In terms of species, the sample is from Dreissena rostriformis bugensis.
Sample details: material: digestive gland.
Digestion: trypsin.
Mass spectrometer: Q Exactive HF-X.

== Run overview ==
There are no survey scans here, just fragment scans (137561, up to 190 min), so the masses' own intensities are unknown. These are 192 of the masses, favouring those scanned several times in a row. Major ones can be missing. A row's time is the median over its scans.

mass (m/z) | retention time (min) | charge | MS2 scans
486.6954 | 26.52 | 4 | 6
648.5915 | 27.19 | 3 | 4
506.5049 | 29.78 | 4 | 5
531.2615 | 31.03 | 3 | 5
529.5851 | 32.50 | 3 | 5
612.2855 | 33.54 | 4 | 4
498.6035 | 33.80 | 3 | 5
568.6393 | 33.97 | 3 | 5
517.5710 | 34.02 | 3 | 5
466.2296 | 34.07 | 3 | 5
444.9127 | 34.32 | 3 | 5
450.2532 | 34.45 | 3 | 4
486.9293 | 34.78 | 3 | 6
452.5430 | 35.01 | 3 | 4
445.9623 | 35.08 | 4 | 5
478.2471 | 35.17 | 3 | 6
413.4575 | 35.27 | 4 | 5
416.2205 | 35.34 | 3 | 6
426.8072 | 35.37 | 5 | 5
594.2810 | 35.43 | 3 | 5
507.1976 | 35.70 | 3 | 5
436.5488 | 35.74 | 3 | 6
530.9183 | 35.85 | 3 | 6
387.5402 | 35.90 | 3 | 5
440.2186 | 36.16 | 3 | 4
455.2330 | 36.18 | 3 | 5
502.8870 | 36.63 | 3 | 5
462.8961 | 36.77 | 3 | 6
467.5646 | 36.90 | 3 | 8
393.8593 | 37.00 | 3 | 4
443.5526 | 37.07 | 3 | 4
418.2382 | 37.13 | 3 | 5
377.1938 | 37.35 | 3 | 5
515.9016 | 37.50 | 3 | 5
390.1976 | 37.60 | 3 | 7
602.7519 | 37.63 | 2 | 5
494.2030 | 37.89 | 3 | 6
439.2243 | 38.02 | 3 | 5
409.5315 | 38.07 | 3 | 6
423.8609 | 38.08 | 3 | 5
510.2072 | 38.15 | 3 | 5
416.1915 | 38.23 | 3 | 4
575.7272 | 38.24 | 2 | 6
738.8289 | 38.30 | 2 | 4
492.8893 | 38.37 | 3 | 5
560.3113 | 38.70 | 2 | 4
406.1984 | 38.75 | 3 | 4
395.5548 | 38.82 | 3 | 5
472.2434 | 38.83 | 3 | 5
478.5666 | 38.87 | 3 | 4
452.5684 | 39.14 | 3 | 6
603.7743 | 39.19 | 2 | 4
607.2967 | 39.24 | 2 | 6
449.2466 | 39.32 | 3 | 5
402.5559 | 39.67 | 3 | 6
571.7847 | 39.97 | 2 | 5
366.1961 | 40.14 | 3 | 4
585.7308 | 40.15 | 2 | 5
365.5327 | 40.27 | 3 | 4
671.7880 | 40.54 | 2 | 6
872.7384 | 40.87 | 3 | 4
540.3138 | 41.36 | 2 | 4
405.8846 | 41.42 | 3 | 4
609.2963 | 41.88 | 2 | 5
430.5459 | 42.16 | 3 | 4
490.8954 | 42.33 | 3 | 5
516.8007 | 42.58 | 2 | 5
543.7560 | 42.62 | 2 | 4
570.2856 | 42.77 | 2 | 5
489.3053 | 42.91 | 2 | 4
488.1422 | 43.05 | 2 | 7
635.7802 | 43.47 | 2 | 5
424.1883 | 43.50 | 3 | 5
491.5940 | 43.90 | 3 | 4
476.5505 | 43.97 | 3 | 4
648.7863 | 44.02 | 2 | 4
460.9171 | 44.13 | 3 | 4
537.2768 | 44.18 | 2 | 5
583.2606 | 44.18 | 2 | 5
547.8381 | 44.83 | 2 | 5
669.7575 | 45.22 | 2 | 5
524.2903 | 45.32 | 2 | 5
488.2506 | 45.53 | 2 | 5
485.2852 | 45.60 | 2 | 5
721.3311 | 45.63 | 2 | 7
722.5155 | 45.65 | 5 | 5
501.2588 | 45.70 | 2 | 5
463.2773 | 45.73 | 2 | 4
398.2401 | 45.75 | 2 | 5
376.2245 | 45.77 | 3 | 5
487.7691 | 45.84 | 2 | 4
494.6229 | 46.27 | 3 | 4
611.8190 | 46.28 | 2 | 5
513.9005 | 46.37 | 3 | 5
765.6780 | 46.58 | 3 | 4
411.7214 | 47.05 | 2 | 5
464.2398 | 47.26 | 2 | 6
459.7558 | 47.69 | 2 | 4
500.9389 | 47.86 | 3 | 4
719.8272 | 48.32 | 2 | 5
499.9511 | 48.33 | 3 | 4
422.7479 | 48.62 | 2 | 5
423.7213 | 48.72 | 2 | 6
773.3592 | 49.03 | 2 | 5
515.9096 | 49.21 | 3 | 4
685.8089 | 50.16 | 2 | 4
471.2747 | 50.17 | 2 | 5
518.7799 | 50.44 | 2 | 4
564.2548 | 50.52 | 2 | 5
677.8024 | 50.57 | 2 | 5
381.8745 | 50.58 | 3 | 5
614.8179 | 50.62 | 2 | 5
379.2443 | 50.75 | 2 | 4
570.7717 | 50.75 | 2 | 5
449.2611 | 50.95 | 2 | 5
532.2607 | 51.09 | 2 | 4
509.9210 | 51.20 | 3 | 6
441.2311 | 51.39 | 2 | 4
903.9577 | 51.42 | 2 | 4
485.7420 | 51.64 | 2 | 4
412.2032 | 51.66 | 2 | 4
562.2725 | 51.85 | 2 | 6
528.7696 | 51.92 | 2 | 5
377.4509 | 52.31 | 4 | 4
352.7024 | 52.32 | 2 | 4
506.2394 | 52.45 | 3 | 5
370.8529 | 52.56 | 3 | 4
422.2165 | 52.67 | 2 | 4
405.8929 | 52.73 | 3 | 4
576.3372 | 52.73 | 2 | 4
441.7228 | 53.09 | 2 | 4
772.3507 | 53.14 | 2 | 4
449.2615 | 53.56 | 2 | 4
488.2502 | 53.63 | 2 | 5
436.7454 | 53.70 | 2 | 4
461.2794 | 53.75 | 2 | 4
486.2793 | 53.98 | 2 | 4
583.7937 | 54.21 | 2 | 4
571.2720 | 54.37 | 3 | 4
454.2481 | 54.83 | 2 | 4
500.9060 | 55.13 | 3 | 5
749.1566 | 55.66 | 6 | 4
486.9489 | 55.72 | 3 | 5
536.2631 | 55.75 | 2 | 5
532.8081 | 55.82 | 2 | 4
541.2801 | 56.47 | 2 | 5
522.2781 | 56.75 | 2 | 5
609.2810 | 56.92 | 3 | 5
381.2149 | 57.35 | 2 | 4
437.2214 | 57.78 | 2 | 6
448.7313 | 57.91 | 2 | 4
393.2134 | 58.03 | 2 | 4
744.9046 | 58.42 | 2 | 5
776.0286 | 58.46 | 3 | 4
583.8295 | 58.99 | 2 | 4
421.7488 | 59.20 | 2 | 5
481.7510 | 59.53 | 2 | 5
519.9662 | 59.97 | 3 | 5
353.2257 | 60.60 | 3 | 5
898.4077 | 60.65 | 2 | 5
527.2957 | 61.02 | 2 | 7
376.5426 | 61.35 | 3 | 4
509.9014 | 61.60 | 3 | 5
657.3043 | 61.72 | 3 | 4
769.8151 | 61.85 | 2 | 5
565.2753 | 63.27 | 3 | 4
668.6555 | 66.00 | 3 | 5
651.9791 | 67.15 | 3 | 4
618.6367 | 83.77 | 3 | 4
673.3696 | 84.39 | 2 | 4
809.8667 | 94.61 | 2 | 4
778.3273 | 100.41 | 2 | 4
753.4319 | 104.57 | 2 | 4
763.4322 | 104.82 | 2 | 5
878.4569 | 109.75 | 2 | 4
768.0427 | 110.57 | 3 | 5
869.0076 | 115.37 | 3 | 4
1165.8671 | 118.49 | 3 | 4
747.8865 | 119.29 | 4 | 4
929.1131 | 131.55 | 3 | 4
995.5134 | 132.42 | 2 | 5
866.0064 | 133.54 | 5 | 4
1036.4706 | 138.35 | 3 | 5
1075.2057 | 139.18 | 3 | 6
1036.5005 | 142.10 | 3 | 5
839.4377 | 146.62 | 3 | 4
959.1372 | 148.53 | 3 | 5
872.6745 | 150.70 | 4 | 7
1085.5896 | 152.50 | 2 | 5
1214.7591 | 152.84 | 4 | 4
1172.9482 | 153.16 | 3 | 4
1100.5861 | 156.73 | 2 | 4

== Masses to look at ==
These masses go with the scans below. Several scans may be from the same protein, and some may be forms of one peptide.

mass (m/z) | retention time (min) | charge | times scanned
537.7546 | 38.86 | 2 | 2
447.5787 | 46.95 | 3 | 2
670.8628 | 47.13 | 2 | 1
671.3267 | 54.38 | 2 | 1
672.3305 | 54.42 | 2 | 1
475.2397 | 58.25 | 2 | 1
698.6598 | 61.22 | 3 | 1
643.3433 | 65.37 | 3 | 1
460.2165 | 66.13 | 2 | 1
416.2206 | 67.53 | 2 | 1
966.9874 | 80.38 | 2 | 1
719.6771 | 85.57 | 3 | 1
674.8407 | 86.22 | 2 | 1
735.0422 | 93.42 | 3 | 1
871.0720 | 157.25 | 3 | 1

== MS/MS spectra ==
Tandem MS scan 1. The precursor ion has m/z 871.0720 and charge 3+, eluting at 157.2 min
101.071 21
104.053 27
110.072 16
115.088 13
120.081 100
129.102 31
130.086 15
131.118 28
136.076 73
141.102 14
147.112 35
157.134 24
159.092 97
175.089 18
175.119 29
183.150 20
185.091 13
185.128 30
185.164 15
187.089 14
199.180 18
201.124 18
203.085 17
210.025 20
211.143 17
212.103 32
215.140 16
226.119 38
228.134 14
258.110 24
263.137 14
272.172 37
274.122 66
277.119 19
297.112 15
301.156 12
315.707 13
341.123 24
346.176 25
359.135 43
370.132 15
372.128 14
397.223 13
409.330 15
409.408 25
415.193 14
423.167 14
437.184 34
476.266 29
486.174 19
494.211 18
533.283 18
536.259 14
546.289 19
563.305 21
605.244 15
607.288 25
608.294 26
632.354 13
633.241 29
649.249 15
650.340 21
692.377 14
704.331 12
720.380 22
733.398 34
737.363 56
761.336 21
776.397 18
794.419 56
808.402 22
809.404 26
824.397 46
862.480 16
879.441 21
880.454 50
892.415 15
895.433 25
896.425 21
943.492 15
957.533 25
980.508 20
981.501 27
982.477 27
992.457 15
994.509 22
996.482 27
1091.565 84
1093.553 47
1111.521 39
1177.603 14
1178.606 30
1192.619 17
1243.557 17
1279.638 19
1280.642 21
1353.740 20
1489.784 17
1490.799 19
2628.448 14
Assignment: GDWTPC(+57.02)N(+0.98)NFPITNPNFTVMNLR via the M+2 peak
Posterior probability: 30%
Close rivals: GDWTPC(+57.02)NN(+0.98)FPITNPNFTVMNLR via the M+2 peak, 25%; GDWTPC(+57.02)NNFPITN(+0.98)PNFTVMNLR via the M+2 peak, 20%; GDWTPC(+57.02)NNFPITNPNFTVMNLR via the M+3 peak, 10%
Either deamidation, or the instrument picked a heavier isotope.
From: non-specific serine/threonine protein kinase (DPMN_000993, A0A9D4MKL8, Dreissena polymorpha)
Ions assigned under the best match: Imm-M = 104.053, Imm-F = 120.081, Imm-W = 159.092, y1 = 175.119, b3-H2O = 341.123, b3 = 359.135, y4 = 533.283, y9(2+) = 546.289, y5 = 632.354, y6 = 733.398, y7 = 880.454, y8 = 994.509, y9 = 1091.565

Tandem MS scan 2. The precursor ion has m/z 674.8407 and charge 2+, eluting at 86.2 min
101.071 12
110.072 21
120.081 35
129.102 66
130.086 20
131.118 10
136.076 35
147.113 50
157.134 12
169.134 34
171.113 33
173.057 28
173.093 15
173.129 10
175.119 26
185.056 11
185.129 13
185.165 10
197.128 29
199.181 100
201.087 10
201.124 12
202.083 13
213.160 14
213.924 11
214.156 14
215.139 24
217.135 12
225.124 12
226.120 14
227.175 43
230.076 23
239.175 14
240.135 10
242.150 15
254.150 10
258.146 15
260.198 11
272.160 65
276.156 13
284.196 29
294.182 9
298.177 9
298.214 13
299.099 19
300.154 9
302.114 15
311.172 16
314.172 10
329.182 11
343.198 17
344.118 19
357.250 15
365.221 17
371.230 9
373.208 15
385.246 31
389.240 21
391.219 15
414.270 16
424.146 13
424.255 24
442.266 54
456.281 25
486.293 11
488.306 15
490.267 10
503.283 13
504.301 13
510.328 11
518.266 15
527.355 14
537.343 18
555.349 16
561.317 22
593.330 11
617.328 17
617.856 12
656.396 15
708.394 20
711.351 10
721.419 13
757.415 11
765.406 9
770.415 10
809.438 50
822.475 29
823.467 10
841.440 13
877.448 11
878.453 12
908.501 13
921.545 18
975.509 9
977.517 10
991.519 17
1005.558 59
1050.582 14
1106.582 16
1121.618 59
Assignment: DGGNPVTGYVLEK
Posterior probability: 99%
From: non-specific serine/threonine protein kinase (DPMN_000993, A0A9D4MKL8, Dreissena polymorpha)
Ions assigned: y1-H2O = 129.102, y1-NH3 = 130.086, Imm-Y = 136.076, y1 = 147.113, b2 = 173.057, a3 = 202.083, b3 = 230.076, y2-H2O = 258.146, y2 = 276.156, int. PVT = 298.177, int. NPV = 311.172, b4 = 344.118, y3-H2O = 371.230, y3 = 389.240, b5-NH3 = 424.146, y4 = 488.306, y9(2+) = 503.283, y12(2+) = 617.328, y6 = 708.394, y7 = 809.438, y8 = 908.501, y9 = 1005.558

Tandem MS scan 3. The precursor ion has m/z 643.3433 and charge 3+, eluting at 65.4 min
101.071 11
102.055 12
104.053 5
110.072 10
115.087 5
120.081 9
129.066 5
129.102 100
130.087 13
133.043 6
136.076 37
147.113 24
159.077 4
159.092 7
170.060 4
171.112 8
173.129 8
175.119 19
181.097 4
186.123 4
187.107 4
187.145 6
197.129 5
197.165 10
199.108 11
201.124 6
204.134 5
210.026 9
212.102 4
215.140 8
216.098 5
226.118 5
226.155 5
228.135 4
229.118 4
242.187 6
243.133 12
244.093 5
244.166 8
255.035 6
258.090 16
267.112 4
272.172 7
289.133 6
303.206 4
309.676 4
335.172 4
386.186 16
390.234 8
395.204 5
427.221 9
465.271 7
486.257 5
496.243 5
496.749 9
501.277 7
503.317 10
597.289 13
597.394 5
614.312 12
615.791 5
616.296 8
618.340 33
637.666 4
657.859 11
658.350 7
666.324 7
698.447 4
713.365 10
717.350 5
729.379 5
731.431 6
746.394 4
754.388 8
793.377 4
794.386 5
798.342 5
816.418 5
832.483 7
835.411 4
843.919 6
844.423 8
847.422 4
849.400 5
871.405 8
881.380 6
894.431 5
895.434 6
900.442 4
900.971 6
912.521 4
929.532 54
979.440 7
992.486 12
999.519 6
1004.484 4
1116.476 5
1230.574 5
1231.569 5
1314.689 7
Assignment: KIEDQPC(+57.02)KPTLDLSGVK
Posterior probability: 99%
From: non-specific serine/threonine protein kinase (DPMN_000993, A0A9D4MKL8, Dreissena polymorpha)
Ions assigned: Imm-Q = 101.071, Imm-E = 102.055, y1-H2O = 129.102, y1-NH3 = 130.087, Imm-C(cam) = 133.043, y1 = 147.113, y4-NH3(2+) = 187.107, b2 = 242.187, y3 = 303.206, y6(2+) = 309.676, int. PC(+57.02)K = 386.186, y4 = 390.234, int. PTLD = 427.221, y9(2+) = 465.271, b4 = 486.257, y5 = 503.317, b5-NH3 = 597.289, b5 = 614.312, y6 = 618.340, prec-NH3(3+) = 637.666, y12(2+) = 657.859, b12(2+) = 713.365, y7 = 731.431, y8 = 832.483, y15-NH3(2+) = 835.411, y15(2+) = 843.919, y15(2+) iso1 = 844.423, b7 = 871.405, y9-NH3 = 912.521, y9 = 929.532, y12 = 1314.689

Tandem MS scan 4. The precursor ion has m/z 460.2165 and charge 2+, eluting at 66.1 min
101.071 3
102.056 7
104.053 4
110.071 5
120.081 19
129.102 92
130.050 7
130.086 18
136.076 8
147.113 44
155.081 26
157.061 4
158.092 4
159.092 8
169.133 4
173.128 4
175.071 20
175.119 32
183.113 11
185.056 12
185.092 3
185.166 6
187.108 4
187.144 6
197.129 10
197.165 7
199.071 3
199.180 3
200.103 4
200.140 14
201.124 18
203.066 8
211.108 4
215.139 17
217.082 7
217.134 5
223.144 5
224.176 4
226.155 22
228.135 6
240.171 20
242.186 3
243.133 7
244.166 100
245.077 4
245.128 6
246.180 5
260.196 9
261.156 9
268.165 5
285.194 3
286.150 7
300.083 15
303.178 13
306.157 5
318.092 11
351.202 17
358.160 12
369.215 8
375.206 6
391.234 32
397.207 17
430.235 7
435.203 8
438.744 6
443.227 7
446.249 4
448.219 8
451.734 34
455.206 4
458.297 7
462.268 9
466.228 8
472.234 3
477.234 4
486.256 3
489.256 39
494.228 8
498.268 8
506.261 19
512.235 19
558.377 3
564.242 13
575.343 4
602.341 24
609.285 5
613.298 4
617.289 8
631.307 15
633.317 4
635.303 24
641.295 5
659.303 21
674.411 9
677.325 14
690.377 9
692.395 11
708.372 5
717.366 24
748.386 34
Assignment: DSDLWQR
Posterior probability: 80%
From: non-specific serine/threonine protein kinase (DPMN_000993, A0A9D4MKL8, Dreissena polymorpha), if the peptide is right
Ions assigned: Imm-Q = 101.071, y1-NH3 = 158.092, Imm-W = 159.092, a2 = 175.071, y1 = 175.119, b2-H2O = 185.056, b2 = 203.066, y2-NH3 = 286.150, b3-H2O = 300.083, y2 = 303.178, b3 = 318.092, y3-NH3 = 472.234, y3 = 489.256, y4 = 602.341, y5 = 717.366

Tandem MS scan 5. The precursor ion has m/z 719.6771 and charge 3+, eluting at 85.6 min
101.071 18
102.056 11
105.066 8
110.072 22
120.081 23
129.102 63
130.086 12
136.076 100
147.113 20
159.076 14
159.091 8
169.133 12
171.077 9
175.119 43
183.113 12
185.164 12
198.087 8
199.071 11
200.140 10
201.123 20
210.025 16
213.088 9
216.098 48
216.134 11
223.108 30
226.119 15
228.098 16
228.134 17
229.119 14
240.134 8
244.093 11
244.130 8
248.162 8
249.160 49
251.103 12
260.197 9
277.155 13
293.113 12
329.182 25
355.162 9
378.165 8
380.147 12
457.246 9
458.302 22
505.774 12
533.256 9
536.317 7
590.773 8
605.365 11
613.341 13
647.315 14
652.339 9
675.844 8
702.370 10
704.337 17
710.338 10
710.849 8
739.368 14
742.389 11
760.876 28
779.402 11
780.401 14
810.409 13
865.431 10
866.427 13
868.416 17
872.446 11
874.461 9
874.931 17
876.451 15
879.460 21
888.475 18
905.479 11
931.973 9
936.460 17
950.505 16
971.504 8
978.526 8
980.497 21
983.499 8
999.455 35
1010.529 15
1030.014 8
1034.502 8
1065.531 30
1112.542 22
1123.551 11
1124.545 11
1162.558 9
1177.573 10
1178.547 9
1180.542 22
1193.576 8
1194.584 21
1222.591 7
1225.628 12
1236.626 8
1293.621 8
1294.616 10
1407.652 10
Assignment: GTSYEVLNLS(+27.99)EGHEYKFR
Posterior probability: 90%
From: non-specific serine/threonine protein kinase (DPMN_000993, A0A9D4MKL8, Dreissena polymorpha)
Ions assigned: Imm-E = 102.056, Imm-H = 110.072, Imm-F = 120.081, Imm-Y = 136.076, b2 = 159.076, y1 = 175.119, b3-H2O = 228.098, int. SYE = 380.147, y8(2+) = 533.256, y9(2+) = 590.773, y4 = 613.341, y10(2+) = 647.315, y11(2+) = 704.337, y5 = 742.389, y12(2+) = 760.876, y13(2+) = 810.409, y14-NH3(2+) = 866.427, y14(2+) = 874.931, y6 = 879.460, y7 = 936.460, y8 = 1065.531, y9 = 1180.542, y10 = 1293.621, y10 iso1 = 1294.616, y11 = 1407.652

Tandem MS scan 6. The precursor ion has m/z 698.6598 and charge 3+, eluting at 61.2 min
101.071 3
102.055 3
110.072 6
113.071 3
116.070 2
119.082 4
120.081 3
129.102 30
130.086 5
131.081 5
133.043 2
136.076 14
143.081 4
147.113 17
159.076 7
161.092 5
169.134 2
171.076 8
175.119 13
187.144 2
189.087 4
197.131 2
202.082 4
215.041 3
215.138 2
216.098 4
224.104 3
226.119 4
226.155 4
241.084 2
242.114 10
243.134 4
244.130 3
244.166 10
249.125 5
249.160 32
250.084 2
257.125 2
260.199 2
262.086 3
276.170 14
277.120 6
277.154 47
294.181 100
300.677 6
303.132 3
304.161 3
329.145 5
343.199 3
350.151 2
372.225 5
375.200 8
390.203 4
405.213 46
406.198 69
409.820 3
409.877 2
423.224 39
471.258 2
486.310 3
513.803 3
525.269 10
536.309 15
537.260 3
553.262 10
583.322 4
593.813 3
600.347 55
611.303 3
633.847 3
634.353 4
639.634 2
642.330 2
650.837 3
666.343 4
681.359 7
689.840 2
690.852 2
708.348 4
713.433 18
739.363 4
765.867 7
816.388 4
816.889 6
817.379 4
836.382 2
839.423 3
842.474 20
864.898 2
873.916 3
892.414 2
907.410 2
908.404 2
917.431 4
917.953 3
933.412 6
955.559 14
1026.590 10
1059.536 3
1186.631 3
Assignment: ASTTN(+0.98)TDDAC(+57.02)TLEIPKAER
Posterior probability: 60%
Close rivals: ASTTNTDDAC(+57.02)TLEIPKAER via the M+1 peak, 25%
Either deamidation, or the instrument picked a heavier isotope.
From: non-specific serine/threonine protein kinase (DPMN_000993, A0A9D4MKL8, Dreissena polymorpha)
Ions assigned under the best match: Imm-E = 102.055, a2 = 131.081, Imm-C(cam) = 133.043, b2 = 159.076, y1 = 175.119, b3-H2O = 242.114, y5(2+) = 300.677, y2 = 304.161, y3 = 375.200, y5-NH3 = 583.322, y5 = 600.347, y6 = 713.433, y7 = 842.474, y8 = 955.559

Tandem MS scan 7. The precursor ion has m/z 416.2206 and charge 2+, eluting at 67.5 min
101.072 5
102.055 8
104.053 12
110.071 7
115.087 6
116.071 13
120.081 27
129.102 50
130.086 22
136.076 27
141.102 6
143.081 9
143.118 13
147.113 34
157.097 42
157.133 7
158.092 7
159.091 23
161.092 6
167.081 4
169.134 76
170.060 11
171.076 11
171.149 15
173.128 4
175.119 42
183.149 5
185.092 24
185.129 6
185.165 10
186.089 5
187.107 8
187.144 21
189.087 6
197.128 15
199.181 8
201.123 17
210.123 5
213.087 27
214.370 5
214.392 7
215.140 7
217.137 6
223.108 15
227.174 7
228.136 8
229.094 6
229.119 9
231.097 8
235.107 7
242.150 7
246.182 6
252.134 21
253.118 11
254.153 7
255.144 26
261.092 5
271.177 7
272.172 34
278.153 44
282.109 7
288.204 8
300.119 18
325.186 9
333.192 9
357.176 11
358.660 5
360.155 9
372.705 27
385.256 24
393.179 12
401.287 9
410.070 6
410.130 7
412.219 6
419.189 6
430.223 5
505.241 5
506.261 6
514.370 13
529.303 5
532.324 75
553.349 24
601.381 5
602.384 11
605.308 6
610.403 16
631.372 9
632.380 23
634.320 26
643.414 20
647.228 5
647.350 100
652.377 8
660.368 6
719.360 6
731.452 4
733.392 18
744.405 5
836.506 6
Assignment: SPDFIPR
Posterior probability: 99%
From: non-specific serine/threonine protein kinase (DPMN_000993, A0A9D4MKL8, Dreissena polymorpha)
Ions assigned: Imm-F = 120.081, a2 = 157.097, y1-NH3 = 158.092, b2-H2O = 167.081, y1 = 175.119, b2 = 185.092, y2-NH3 = 255.144, y2 = 272.172, b3-H2O = 282.109, b3 = 300.119, int. PDF = 360.155, y6(2+) = 372.705, y3 = 385.256, y4 = 532.324, y5 = 647.350, y6 = 744.405

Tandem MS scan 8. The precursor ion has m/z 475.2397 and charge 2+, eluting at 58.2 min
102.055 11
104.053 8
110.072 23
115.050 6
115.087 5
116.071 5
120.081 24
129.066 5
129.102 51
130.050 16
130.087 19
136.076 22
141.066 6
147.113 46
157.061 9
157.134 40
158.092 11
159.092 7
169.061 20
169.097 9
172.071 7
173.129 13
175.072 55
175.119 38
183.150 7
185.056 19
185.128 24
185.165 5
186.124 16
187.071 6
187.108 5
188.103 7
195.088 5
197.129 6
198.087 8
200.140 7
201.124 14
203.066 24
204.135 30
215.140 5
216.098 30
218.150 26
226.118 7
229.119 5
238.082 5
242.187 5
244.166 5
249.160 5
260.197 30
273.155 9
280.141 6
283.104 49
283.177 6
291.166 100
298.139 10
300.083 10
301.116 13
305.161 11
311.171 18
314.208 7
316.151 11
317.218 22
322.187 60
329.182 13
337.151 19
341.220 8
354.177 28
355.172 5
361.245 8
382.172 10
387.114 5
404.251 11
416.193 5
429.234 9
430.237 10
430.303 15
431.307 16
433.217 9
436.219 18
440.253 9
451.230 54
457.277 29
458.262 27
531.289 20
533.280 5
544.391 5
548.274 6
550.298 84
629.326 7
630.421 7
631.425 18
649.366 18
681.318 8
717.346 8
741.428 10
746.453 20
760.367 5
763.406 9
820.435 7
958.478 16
Assignment: EGNVVEFR
Posterior probability: 99%
From: non-specific serine/threonine protein kinase (DPMN_000993, A0A9D4MKL8, Dreissena polymorpha)
Ions assigned: a1 = 102.055, Imm-F = 120.081, y1-NH3 = 158.092, b2-H2O = 169.061, y1 = 175.119, b2 = 187.071, b3-H2O = 283.104, b3 = 301.116, y2-NH3 = 305.161, y2 = 322.187, b4-H2O = 382.172, y3-H2O = 433.217, y3 = 451.230, y4 = 550.298, y5 = 649.366, y6 = 763.406, y7 = 820.435

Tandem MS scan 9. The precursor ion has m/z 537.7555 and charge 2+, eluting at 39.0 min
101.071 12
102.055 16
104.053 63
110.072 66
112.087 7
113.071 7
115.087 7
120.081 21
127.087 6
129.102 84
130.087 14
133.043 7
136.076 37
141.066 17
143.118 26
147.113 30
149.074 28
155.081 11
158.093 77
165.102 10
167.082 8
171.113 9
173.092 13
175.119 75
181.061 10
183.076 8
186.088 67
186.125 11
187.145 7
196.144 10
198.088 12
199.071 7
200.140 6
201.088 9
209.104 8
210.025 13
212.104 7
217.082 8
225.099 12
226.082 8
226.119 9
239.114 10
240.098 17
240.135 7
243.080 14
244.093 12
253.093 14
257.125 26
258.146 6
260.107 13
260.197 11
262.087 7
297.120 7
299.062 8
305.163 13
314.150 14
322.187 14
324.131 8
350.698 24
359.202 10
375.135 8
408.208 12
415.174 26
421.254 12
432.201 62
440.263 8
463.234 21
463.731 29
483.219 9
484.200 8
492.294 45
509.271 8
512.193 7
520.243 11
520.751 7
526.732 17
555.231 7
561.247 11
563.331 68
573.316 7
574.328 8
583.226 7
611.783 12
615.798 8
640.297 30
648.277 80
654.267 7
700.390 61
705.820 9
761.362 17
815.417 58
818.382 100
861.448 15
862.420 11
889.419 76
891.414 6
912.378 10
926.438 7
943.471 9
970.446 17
Assignment: NAAGLSEPC(+57.02)R
Posterior probability: 99%
From: non-specific serine/threonine protein kinase (DPMN_000993, A0A9D4MKL8, Dreissena polymorpha)
Ions assigned: Imm-E = 102.055, Imm-R-NH3 = 112.087, Imm-C(cam) = 133.043, a2 = 158.093, y1 = 175.119, b2 = 186.088, b3-H2O = 239.114, b3-NH3 = 240.098, int. GLS-H2O = 240.135, b3 = 257.125, int. GLS = 258.146, b4-NH3 = 297.120, b4 = 314.150, y3-NH3 = 415.174, y3 = 432.201, y4 = 561.247, y5 = 648.277, y6 = 761.362, y7 = 818.382, y8 = 889.419

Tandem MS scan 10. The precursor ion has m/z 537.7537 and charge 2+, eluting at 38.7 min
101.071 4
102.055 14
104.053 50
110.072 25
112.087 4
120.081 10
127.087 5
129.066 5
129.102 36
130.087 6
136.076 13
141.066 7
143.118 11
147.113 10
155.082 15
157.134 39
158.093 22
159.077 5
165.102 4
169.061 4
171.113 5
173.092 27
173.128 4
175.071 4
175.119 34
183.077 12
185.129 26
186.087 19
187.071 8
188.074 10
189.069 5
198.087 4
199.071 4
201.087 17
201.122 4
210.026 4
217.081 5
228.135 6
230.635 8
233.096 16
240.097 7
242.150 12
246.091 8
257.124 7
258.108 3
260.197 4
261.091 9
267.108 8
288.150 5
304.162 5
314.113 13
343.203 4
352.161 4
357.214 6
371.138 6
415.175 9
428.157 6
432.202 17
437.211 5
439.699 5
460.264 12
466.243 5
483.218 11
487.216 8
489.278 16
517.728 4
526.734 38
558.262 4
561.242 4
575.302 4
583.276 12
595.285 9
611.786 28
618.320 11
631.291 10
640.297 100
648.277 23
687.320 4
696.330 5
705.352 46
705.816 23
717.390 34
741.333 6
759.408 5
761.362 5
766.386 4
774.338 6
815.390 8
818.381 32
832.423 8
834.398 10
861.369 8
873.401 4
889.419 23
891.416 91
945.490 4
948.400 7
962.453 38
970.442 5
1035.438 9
The same precursor as scan 9 and at about the same time. The peaks in common include that scan's b3, y1, y3, y4, y5, y6, y7 and y8.
Assignment: NAAGLSEPC(+57.02)R
Posterior probability: 99%
From: non-specific serine/threonine protein kinase (DPMN_000993, A0A9D4MKL8, Dreissena polymorpha)
Ions assigned: Imm-E = 102.055, Imm-R-NH3 = 112.087, a2 = 158.093, b2-NH3 = 169.061, y1 = 175.119, b2 = 186.087, b3-NH3 = 240.097, b3 = 257.124, y3-NH3 = 415.175, y3 = 432.202, y4 = 561.242, y5 = 648.277, y6 = 761.362, y7 = 818.381, y8 = 889.419
Probably mixed in: LAGESESNLR (2+, m/z 538.27): b2 = 185.129, b3 = 242.150, y4 = 489.278, y5 = 618.320, y6 = 705.352, y7 = 834.398, y8 = 891.416, y9 = 962.453

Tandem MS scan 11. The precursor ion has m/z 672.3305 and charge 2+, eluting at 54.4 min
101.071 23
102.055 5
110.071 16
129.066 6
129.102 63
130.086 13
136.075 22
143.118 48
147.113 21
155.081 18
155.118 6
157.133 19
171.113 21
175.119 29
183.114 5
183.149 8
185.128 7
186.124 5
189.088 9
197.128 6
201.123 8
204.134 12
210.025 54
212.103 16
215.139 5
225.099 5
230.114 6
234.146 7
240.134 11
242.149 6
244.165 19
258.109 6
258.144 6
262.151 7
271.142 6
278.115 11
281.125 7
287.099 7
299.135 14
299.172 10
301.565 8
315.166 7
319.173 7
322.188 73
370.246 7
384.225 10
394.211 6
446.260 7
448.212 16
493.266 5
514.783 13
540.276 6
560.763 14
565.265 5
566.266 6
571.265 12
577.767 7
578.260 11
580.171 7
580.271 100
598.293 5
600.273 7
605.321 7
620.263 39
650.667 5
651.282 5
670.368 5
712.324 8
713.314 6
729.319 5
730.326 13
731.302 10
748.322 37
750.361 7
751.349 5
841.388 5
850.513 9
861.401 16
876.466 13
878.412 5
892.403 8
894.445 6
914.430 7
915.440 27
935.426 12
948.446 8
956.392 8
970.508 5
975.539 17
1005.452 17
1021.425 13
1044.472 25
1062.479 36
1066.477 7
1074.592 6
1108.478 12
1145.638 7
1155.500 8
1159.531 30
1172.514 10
Assignment: GLQEGKEYDFR via the M+2 peak
Posterior probability: 65%
From: non-specific serine/threonine protein kinase (DPMN_000993, A0A9D4MKL8, Dreissena polymorpha), if the peptide is right
Ions assigned: Imm-Q = 101.071, Imm-E = 102.055, Imm-Y = 136.075, a2 = 143.118, b2 = 171.113, y1 = 175.119, b3 = 299.172, y2 = 322.188, y4 = 600.273, y5 = 729.319, y5 iso1 = 730.326, y7 = 914.430, y7 iso1 = 915.440

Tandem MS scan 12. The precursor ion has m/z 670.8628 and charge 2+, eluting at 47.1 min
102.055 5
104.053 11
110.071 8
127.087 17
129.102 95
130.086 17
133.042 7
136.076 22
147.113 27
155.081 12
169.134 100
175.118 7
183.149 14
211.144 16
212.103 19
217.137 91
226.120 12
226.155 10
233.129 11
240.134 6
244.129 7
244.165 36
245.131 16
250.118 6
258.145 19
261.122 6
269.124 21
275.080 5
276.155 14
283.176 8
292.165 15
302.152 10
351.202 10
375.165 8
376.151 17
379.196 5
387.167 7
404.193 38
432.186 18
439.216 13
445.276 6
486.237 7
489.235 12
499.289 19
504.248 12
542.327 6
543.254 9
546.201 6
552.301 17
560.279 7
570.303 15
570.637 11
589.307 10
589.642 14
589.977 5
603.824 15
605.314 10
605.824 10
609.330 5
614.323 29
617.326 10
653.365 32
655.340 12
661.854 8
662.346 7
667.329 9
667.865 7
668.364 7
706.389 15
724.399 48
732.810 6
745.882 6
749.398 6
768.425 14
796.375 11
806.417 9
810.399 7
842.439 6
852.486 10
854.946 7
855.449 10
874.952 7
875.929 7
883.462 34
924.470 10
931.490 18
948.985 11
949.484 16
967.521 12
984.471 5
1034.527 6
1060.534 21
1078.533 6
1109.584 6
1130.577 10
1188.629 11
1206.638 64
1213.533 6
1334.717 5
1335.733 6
Assignment: LPYDKPGAPGTPK
Posterior probability: 99%
From: non-specific serine/threonine protein kinase (DPMN_000993, A0A9D4MKL8, Dreissena polymorpha)
Ions assigned: y1-H2O = 129.102, y1-NH3 = 130.086, Imm-Y = 136.076, y1 = 147.113, a2 = 183.149, b2 = 211.144, int. PGA = 226.120, y2-H2O = 226.155, y2 = 244.165, int. KPG = 283.176, int. PYD = 376.151, b4 = 489.235, y5 = 499.289, int. PYDK = 504.248, y12-H2O(2+) = 605.314, y7-H2O = 609.330, y12(2+) = 614.323, b5 = 617.326, prec-H2O(2+) = 661.854, prec-NH3(2+) = 662.346, y8-H2O = 706.389, y8 = 724.399, b8 = 842.439, y9 = 852.486, y10 = 967.521, y11 = 1130.577
Probably mixed in: IMGPNYKPGKKEDLYEK (3+, m/z 670.68): b2 = 245.131, y2 = 276.155, b3 = 302.152, y3 = 439.216, y4 = 552.301, y5 = 667.329, y6 = 796.375, y7 = 924.470, y9 = 1109.584, y10 = 1206.638

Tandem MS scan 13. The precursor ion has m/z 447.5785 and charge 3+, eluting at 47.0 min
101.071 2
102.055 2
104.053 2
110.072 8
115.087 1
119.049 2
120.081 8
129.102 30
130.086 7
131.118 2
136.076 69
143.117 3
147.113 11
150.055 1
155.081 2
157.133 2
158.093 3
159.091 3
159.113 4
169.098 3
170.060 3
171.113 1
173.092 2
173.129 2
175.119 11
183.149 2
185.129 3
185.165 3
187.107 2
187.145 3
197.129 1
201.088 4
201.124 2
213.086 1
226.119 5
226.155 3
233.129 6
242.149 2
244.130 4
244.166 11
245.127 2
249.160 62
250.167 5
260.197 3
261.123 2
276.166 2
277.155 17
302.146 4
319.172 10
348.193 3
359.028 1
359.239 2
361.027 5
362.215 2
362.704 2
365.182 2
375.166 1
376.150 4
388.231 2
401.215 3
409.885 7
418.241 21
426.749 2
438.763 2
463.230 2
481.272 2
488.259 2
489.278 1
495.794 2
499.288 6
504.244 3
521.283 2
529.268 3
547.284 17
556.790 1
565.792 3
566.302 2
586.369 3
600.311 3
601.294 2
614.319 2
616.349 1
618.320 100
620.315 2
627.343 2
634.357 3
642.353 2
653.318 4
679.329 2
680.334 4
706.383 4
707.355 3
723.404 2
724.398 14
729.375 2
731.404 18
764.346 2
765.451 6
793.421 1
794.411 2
The same neutral mass as scan 12, at another charge and at about the same time. The peaks in common include scan 12's y1, y2, y5, y8 and y12(2+).
Assignment: LPYDKPGAPGTPK
Posterior probability: 99%
From: non-specific serine/threonine protein kinase (DPMN_000993, A0A9D4MKL8, Dreissena polymorpha)
Ions assigned: y1-H2O = 129.102, y1-NH3 = 130.086, Imm-Y = 136.076, y1 = 147.113, a2 = 183.149, int. PGA = 226.119, y2-H2O = 226.155, y2 = 244.166, y6-NH3(2+) = 277.155, y8(2+) = 362.704, int. PYD = 376.150, y12(3+) = 409.885, y9-NH3(2+) = 418.241, y9(2+) = 426.749, y5-H2O = 481.272, y5 = 499.288, int. PYDK = 504.244, y11-H2O(2+) = 556.790, y11(2+) = 565.792, b5-NH3 = 600.311, int. PYDKP = 601.294, y12(2+) = 614.319, y7 = 627.343, y8-H2O = 706.383, y8 = 724.398

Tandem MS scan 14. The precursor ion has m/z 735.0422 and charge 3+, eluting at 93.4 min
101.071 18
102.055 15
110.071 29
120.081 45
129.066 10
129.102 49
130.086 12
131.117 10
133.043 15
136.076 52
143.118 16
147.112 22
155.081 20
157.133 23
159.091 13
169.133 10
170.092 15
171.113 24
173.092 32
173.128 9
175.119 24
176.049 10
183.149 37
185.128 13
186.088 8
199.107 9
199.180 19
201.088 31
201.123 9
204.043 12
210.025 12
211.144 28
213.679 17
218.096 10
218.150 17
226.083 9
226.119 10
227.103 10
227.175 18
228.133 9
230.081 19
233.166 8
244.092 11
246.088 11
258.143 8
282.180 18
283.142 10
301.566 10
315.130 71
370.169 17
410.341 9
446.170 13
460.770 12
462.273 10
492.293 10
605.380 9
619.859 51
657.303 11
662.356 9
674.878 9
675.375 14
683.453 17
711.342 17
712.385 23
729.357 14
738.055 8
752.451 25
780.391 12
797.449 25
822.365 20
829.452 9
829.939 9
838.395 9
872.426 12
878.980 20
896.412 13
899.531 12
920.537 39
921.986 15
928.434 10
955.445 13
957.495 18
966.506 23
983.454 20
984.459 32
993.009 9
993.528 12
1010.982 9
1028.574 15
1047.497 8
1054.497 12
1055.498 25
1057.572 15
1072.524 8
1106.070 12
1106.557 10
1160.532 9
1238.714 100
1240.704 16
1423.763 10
Assignment: AENM(+15.99)FGLGEPLETDRPVLAK
Posterior probability: 90%
From: non-specific serine/threonine protein kinase (DPMN_000993, A0A9D4MKL8, Dreissena polymorpha)
Ions assigned: Imm-E = 102.055, Imm-F = 120.081, y1-H2O = 129.102, y1-NH3 = 130.086, y1 = 147.112, a2 = 173.092, b2 = 201.088, y2-NH3 = 201.123, y2 = 218.150, int. GLG = 228.133, b3 = 315.130, y11(2+) = 619.859, y12-H2O(2+) = 675.375, y6 = 683.453, prec-NH3(3+) = 729.357, y8 = 899.531, b17-NH3(2+) = 928.434, y18-H2O(2+) = 993.009, y9 = 1028.574, y11 = 1238.714

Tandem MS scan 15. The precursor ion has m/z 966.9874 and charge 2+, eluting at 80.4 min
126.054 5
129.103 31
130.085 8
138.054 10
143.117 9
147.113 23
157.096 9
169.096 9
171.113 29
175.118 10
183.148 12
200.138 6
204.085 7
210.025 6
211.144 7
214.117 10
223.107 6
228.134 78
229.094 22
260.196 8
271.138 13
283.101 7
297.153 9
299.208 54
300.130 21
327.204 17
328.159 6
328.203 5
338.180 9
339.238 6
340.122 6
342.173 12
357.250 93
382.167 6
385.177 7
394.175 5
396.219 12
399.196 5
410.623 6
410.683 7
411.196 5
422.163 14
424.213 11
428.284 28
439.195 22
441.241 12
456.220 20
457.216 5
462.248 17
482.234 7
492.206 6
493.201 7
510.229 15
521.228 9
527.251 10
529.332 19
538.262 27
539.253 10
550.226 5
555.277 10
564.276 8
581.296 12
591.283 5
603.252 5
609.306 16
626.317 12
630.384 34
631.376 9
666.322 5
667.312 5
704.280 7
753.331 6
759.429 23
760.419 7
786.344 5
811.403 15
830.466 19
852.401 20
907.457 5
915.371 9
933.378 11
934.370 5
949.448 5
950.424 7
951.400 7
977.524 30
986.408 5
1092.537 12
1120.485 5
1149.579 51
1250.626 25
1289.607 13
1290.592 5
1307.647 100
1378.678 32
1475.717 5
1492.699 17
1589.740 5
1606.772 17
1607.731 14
Assignment: VAGVNNAGTGDFAETTAPIK
Posterior probability: 99%
From: non-specific serine/threonine protein kinase (DPMN_000993, A0A9D4MKL8, Dreissena polymorpha)
Ions assigned: y1-H2O = 129.103, y1-NH3 = 130.085, a2 = 143.117, y1 = 147.113, int. GV = 157.096, int. AP = 169.096, b2 = 171.113, int. PI-CO = 183.148, a3 = 200.138, int. PI = 211.144, int. VN = 214.117, b3 = 228.134, int. NN = 229.094, y2 = 260.196, int. GVN = 271.138, a4 = 299.208, int. NNA = 300.130, b4 = 327.204, int. VNN = 328.159, y3-H2O = 339.238, y3 = 357.250, int. VNNA = 399.196, b5-NH3 = 424.213, y4 = 428.284, b5 = 441.241, y5 = 529.332, b6-NH3 = 538.262, b7-NH3 = 609.306, b7 = 626.317, y6 = 630.384, b8-NH3 = 666.322, y7 = 759.429, y8 = 830.466, y9 = 977.524, y10 = 1092.537, y11 = 1149.579, y12 = 1250.626, y13 = 1307.647, y14 = 1378.678, y15-NH3 = 1475.717, y15 = 1492.699, y16-NH3 = 1589.740, y16 = 1606.772

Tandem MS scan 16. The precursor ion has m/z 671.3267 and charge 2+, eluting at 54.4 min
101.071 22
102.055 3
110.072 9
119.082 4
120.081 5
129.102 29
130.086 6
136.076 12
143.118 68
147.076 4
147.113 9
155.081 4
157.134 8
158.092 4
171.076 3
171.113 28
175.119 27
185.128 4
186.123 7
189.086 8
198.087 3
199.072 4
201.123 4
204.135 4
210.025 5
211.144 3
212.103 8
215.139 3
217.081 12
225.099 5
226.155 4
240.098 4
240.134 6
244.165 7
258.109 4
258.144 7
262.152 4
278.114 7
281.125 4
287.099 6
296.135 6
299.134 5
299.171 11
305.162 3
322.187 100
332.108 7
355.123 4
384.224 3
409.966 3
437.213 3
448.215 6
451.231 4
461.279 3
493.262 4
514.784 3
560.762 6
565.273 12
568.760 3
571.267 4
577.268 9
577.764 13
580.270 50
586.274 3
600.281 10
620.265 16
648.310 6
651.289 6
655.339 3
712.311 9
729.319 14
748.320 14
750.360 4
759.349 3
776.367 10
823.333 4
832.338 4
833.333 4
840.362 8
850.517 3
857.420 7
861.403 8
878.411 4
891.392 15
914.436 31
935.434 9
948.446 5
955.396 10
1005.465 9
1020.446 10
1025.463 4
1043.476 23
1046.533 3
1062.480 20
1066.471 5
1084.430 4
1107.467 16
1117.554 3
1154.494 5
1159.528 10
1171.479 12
Assignment: GLQEGKEYDFR
Posterior probability: 99%
From: non-specific serine/threonine protein kinase (DPMN_000993, A0A9D4MKL8, Dreissena polymorpha)
Ions assigned: Imm-Q = 101.071, Imm-E = 102.055, Imm-F = 120.081, Imm-Y = 136.076, a2 = 143.118, y1-NH3 = 158.092, b2 = 171.113, y1 = 175.119, int. GK = 186.123, int. QE-H2O = 240.098, int. QE = 258.109, b3 = 299.171, y2-NH3 = 305.162, y2 = 322.187, y3 = 437.213, y9-H2O(2+) = 577.268, y9-NH3(2+) = 577.764, y9(2+) = 586.274, y4 = 600.281, y5 = 729.319, y6 = 857.420, y7 = 914.436, y8-H2O = 1025.463, y8 = 1043.476
Probably mixed in: GISEDQM(+15.99)NEFR (2+, m/z 671.29): b3 = 258.144, y3 = 451.231, y4 = 565.273, y5 = 712.311, y6 = 840.362, y7 = 955.396, y8 = 1084.430

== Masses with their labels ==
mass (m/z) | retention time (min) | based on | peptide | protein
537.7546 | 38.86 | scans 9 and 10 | NAAGLSEPC(+57.02)R | non-specific serine/threonine protein kinase (A0A9D4MKL8)
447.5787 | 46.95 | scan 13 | LPYDKPGAPGTPK | non-specific serine/threonine protein kinase (A0A9D4MKL8)
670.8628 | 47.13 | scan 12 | LPYDKPGAPGTPK | non-specific serine/threonine protein kinase (A0A9D4MKL8)
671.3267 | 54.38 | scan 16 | GLQEGKEYDFR | non-specific serine/threonine protein kinase (A0A9D4MKL8)
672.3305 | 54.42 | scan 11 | GLQEGKEYDFR via the M+2 peak (uncertain) | non-specific serine/threonine protein kinase (A0A9D4MKL8), if the peptide is right
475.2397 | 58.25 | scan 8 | EGNVVEFR | non-specific serine/threonine protein kinase (A0A9D4MKL8)
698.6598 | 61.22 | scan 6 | ASTTN(+0.98)TDDAC(+57.02)TLEIPKAER (uncertain) | non-specific serine/threonine protein kinase (A0A9D4MKL8)
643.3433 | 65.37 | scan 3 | KIEDQPC(+57.02)KPTLDLSGVK | non-specific serine/threonine protein kinase (A0A9D4MKL8)
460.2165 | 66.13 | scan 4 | DSDLWQR (uncertain) | non-specific serine/threonine protein kinase (A0A9D4MKL8), if the peptide is right
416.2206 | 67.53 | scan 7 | SPDFIPR | non-specific serine/threonine protein kinase (A0A9D4MKL8)
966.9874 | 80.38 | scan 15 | VAGVNNAGTGDFAETTAPIK | non-specific serine/threonine protein kinase (A0A9D4MKL8)
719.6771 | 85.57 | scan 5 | GTSYEVLNLS(+27.99)EGHEYKFR | non-specific serine/threonine protein kinase (A0A9D4MKL8)
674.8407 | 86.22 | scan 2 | DGGNPVTGYVLEK | non-specific serine/threonine protein kinase (A0A9D4MKL8)
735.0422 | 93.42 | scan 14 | AENM(+15.99)FGLGEPLETDRPVLAK | non-specific serine/threonine protein kinase (A0A9D4MKL8)
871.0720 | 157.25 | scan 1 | GDWTPC(+57.02)N(+0.98)NFPITNPNFTVMNLR via the M+2 peak (uncertain) | non-specific serine/threonine protein kinase (A0A9D4MKL8)

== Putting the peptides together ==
- Scans 1, 2, 3, 5, 6, 7, 8, 9, 10, 12, 13, 14, 15 and 16: 12 peptides of non-specific serine/threonine protein kinase (DPMN_000993, A0A9D4MKL8, Dreissena polymorpha). These scans cover residues 1354-1372, 1477-1496, 1545-1574, 1694-1710, 1891-1903, 1922-1934, 1959-1989, 2000-2006, 2149-2166 and 2272-2281 of its 2639 residues. Scans 4 and 11 may belong here too.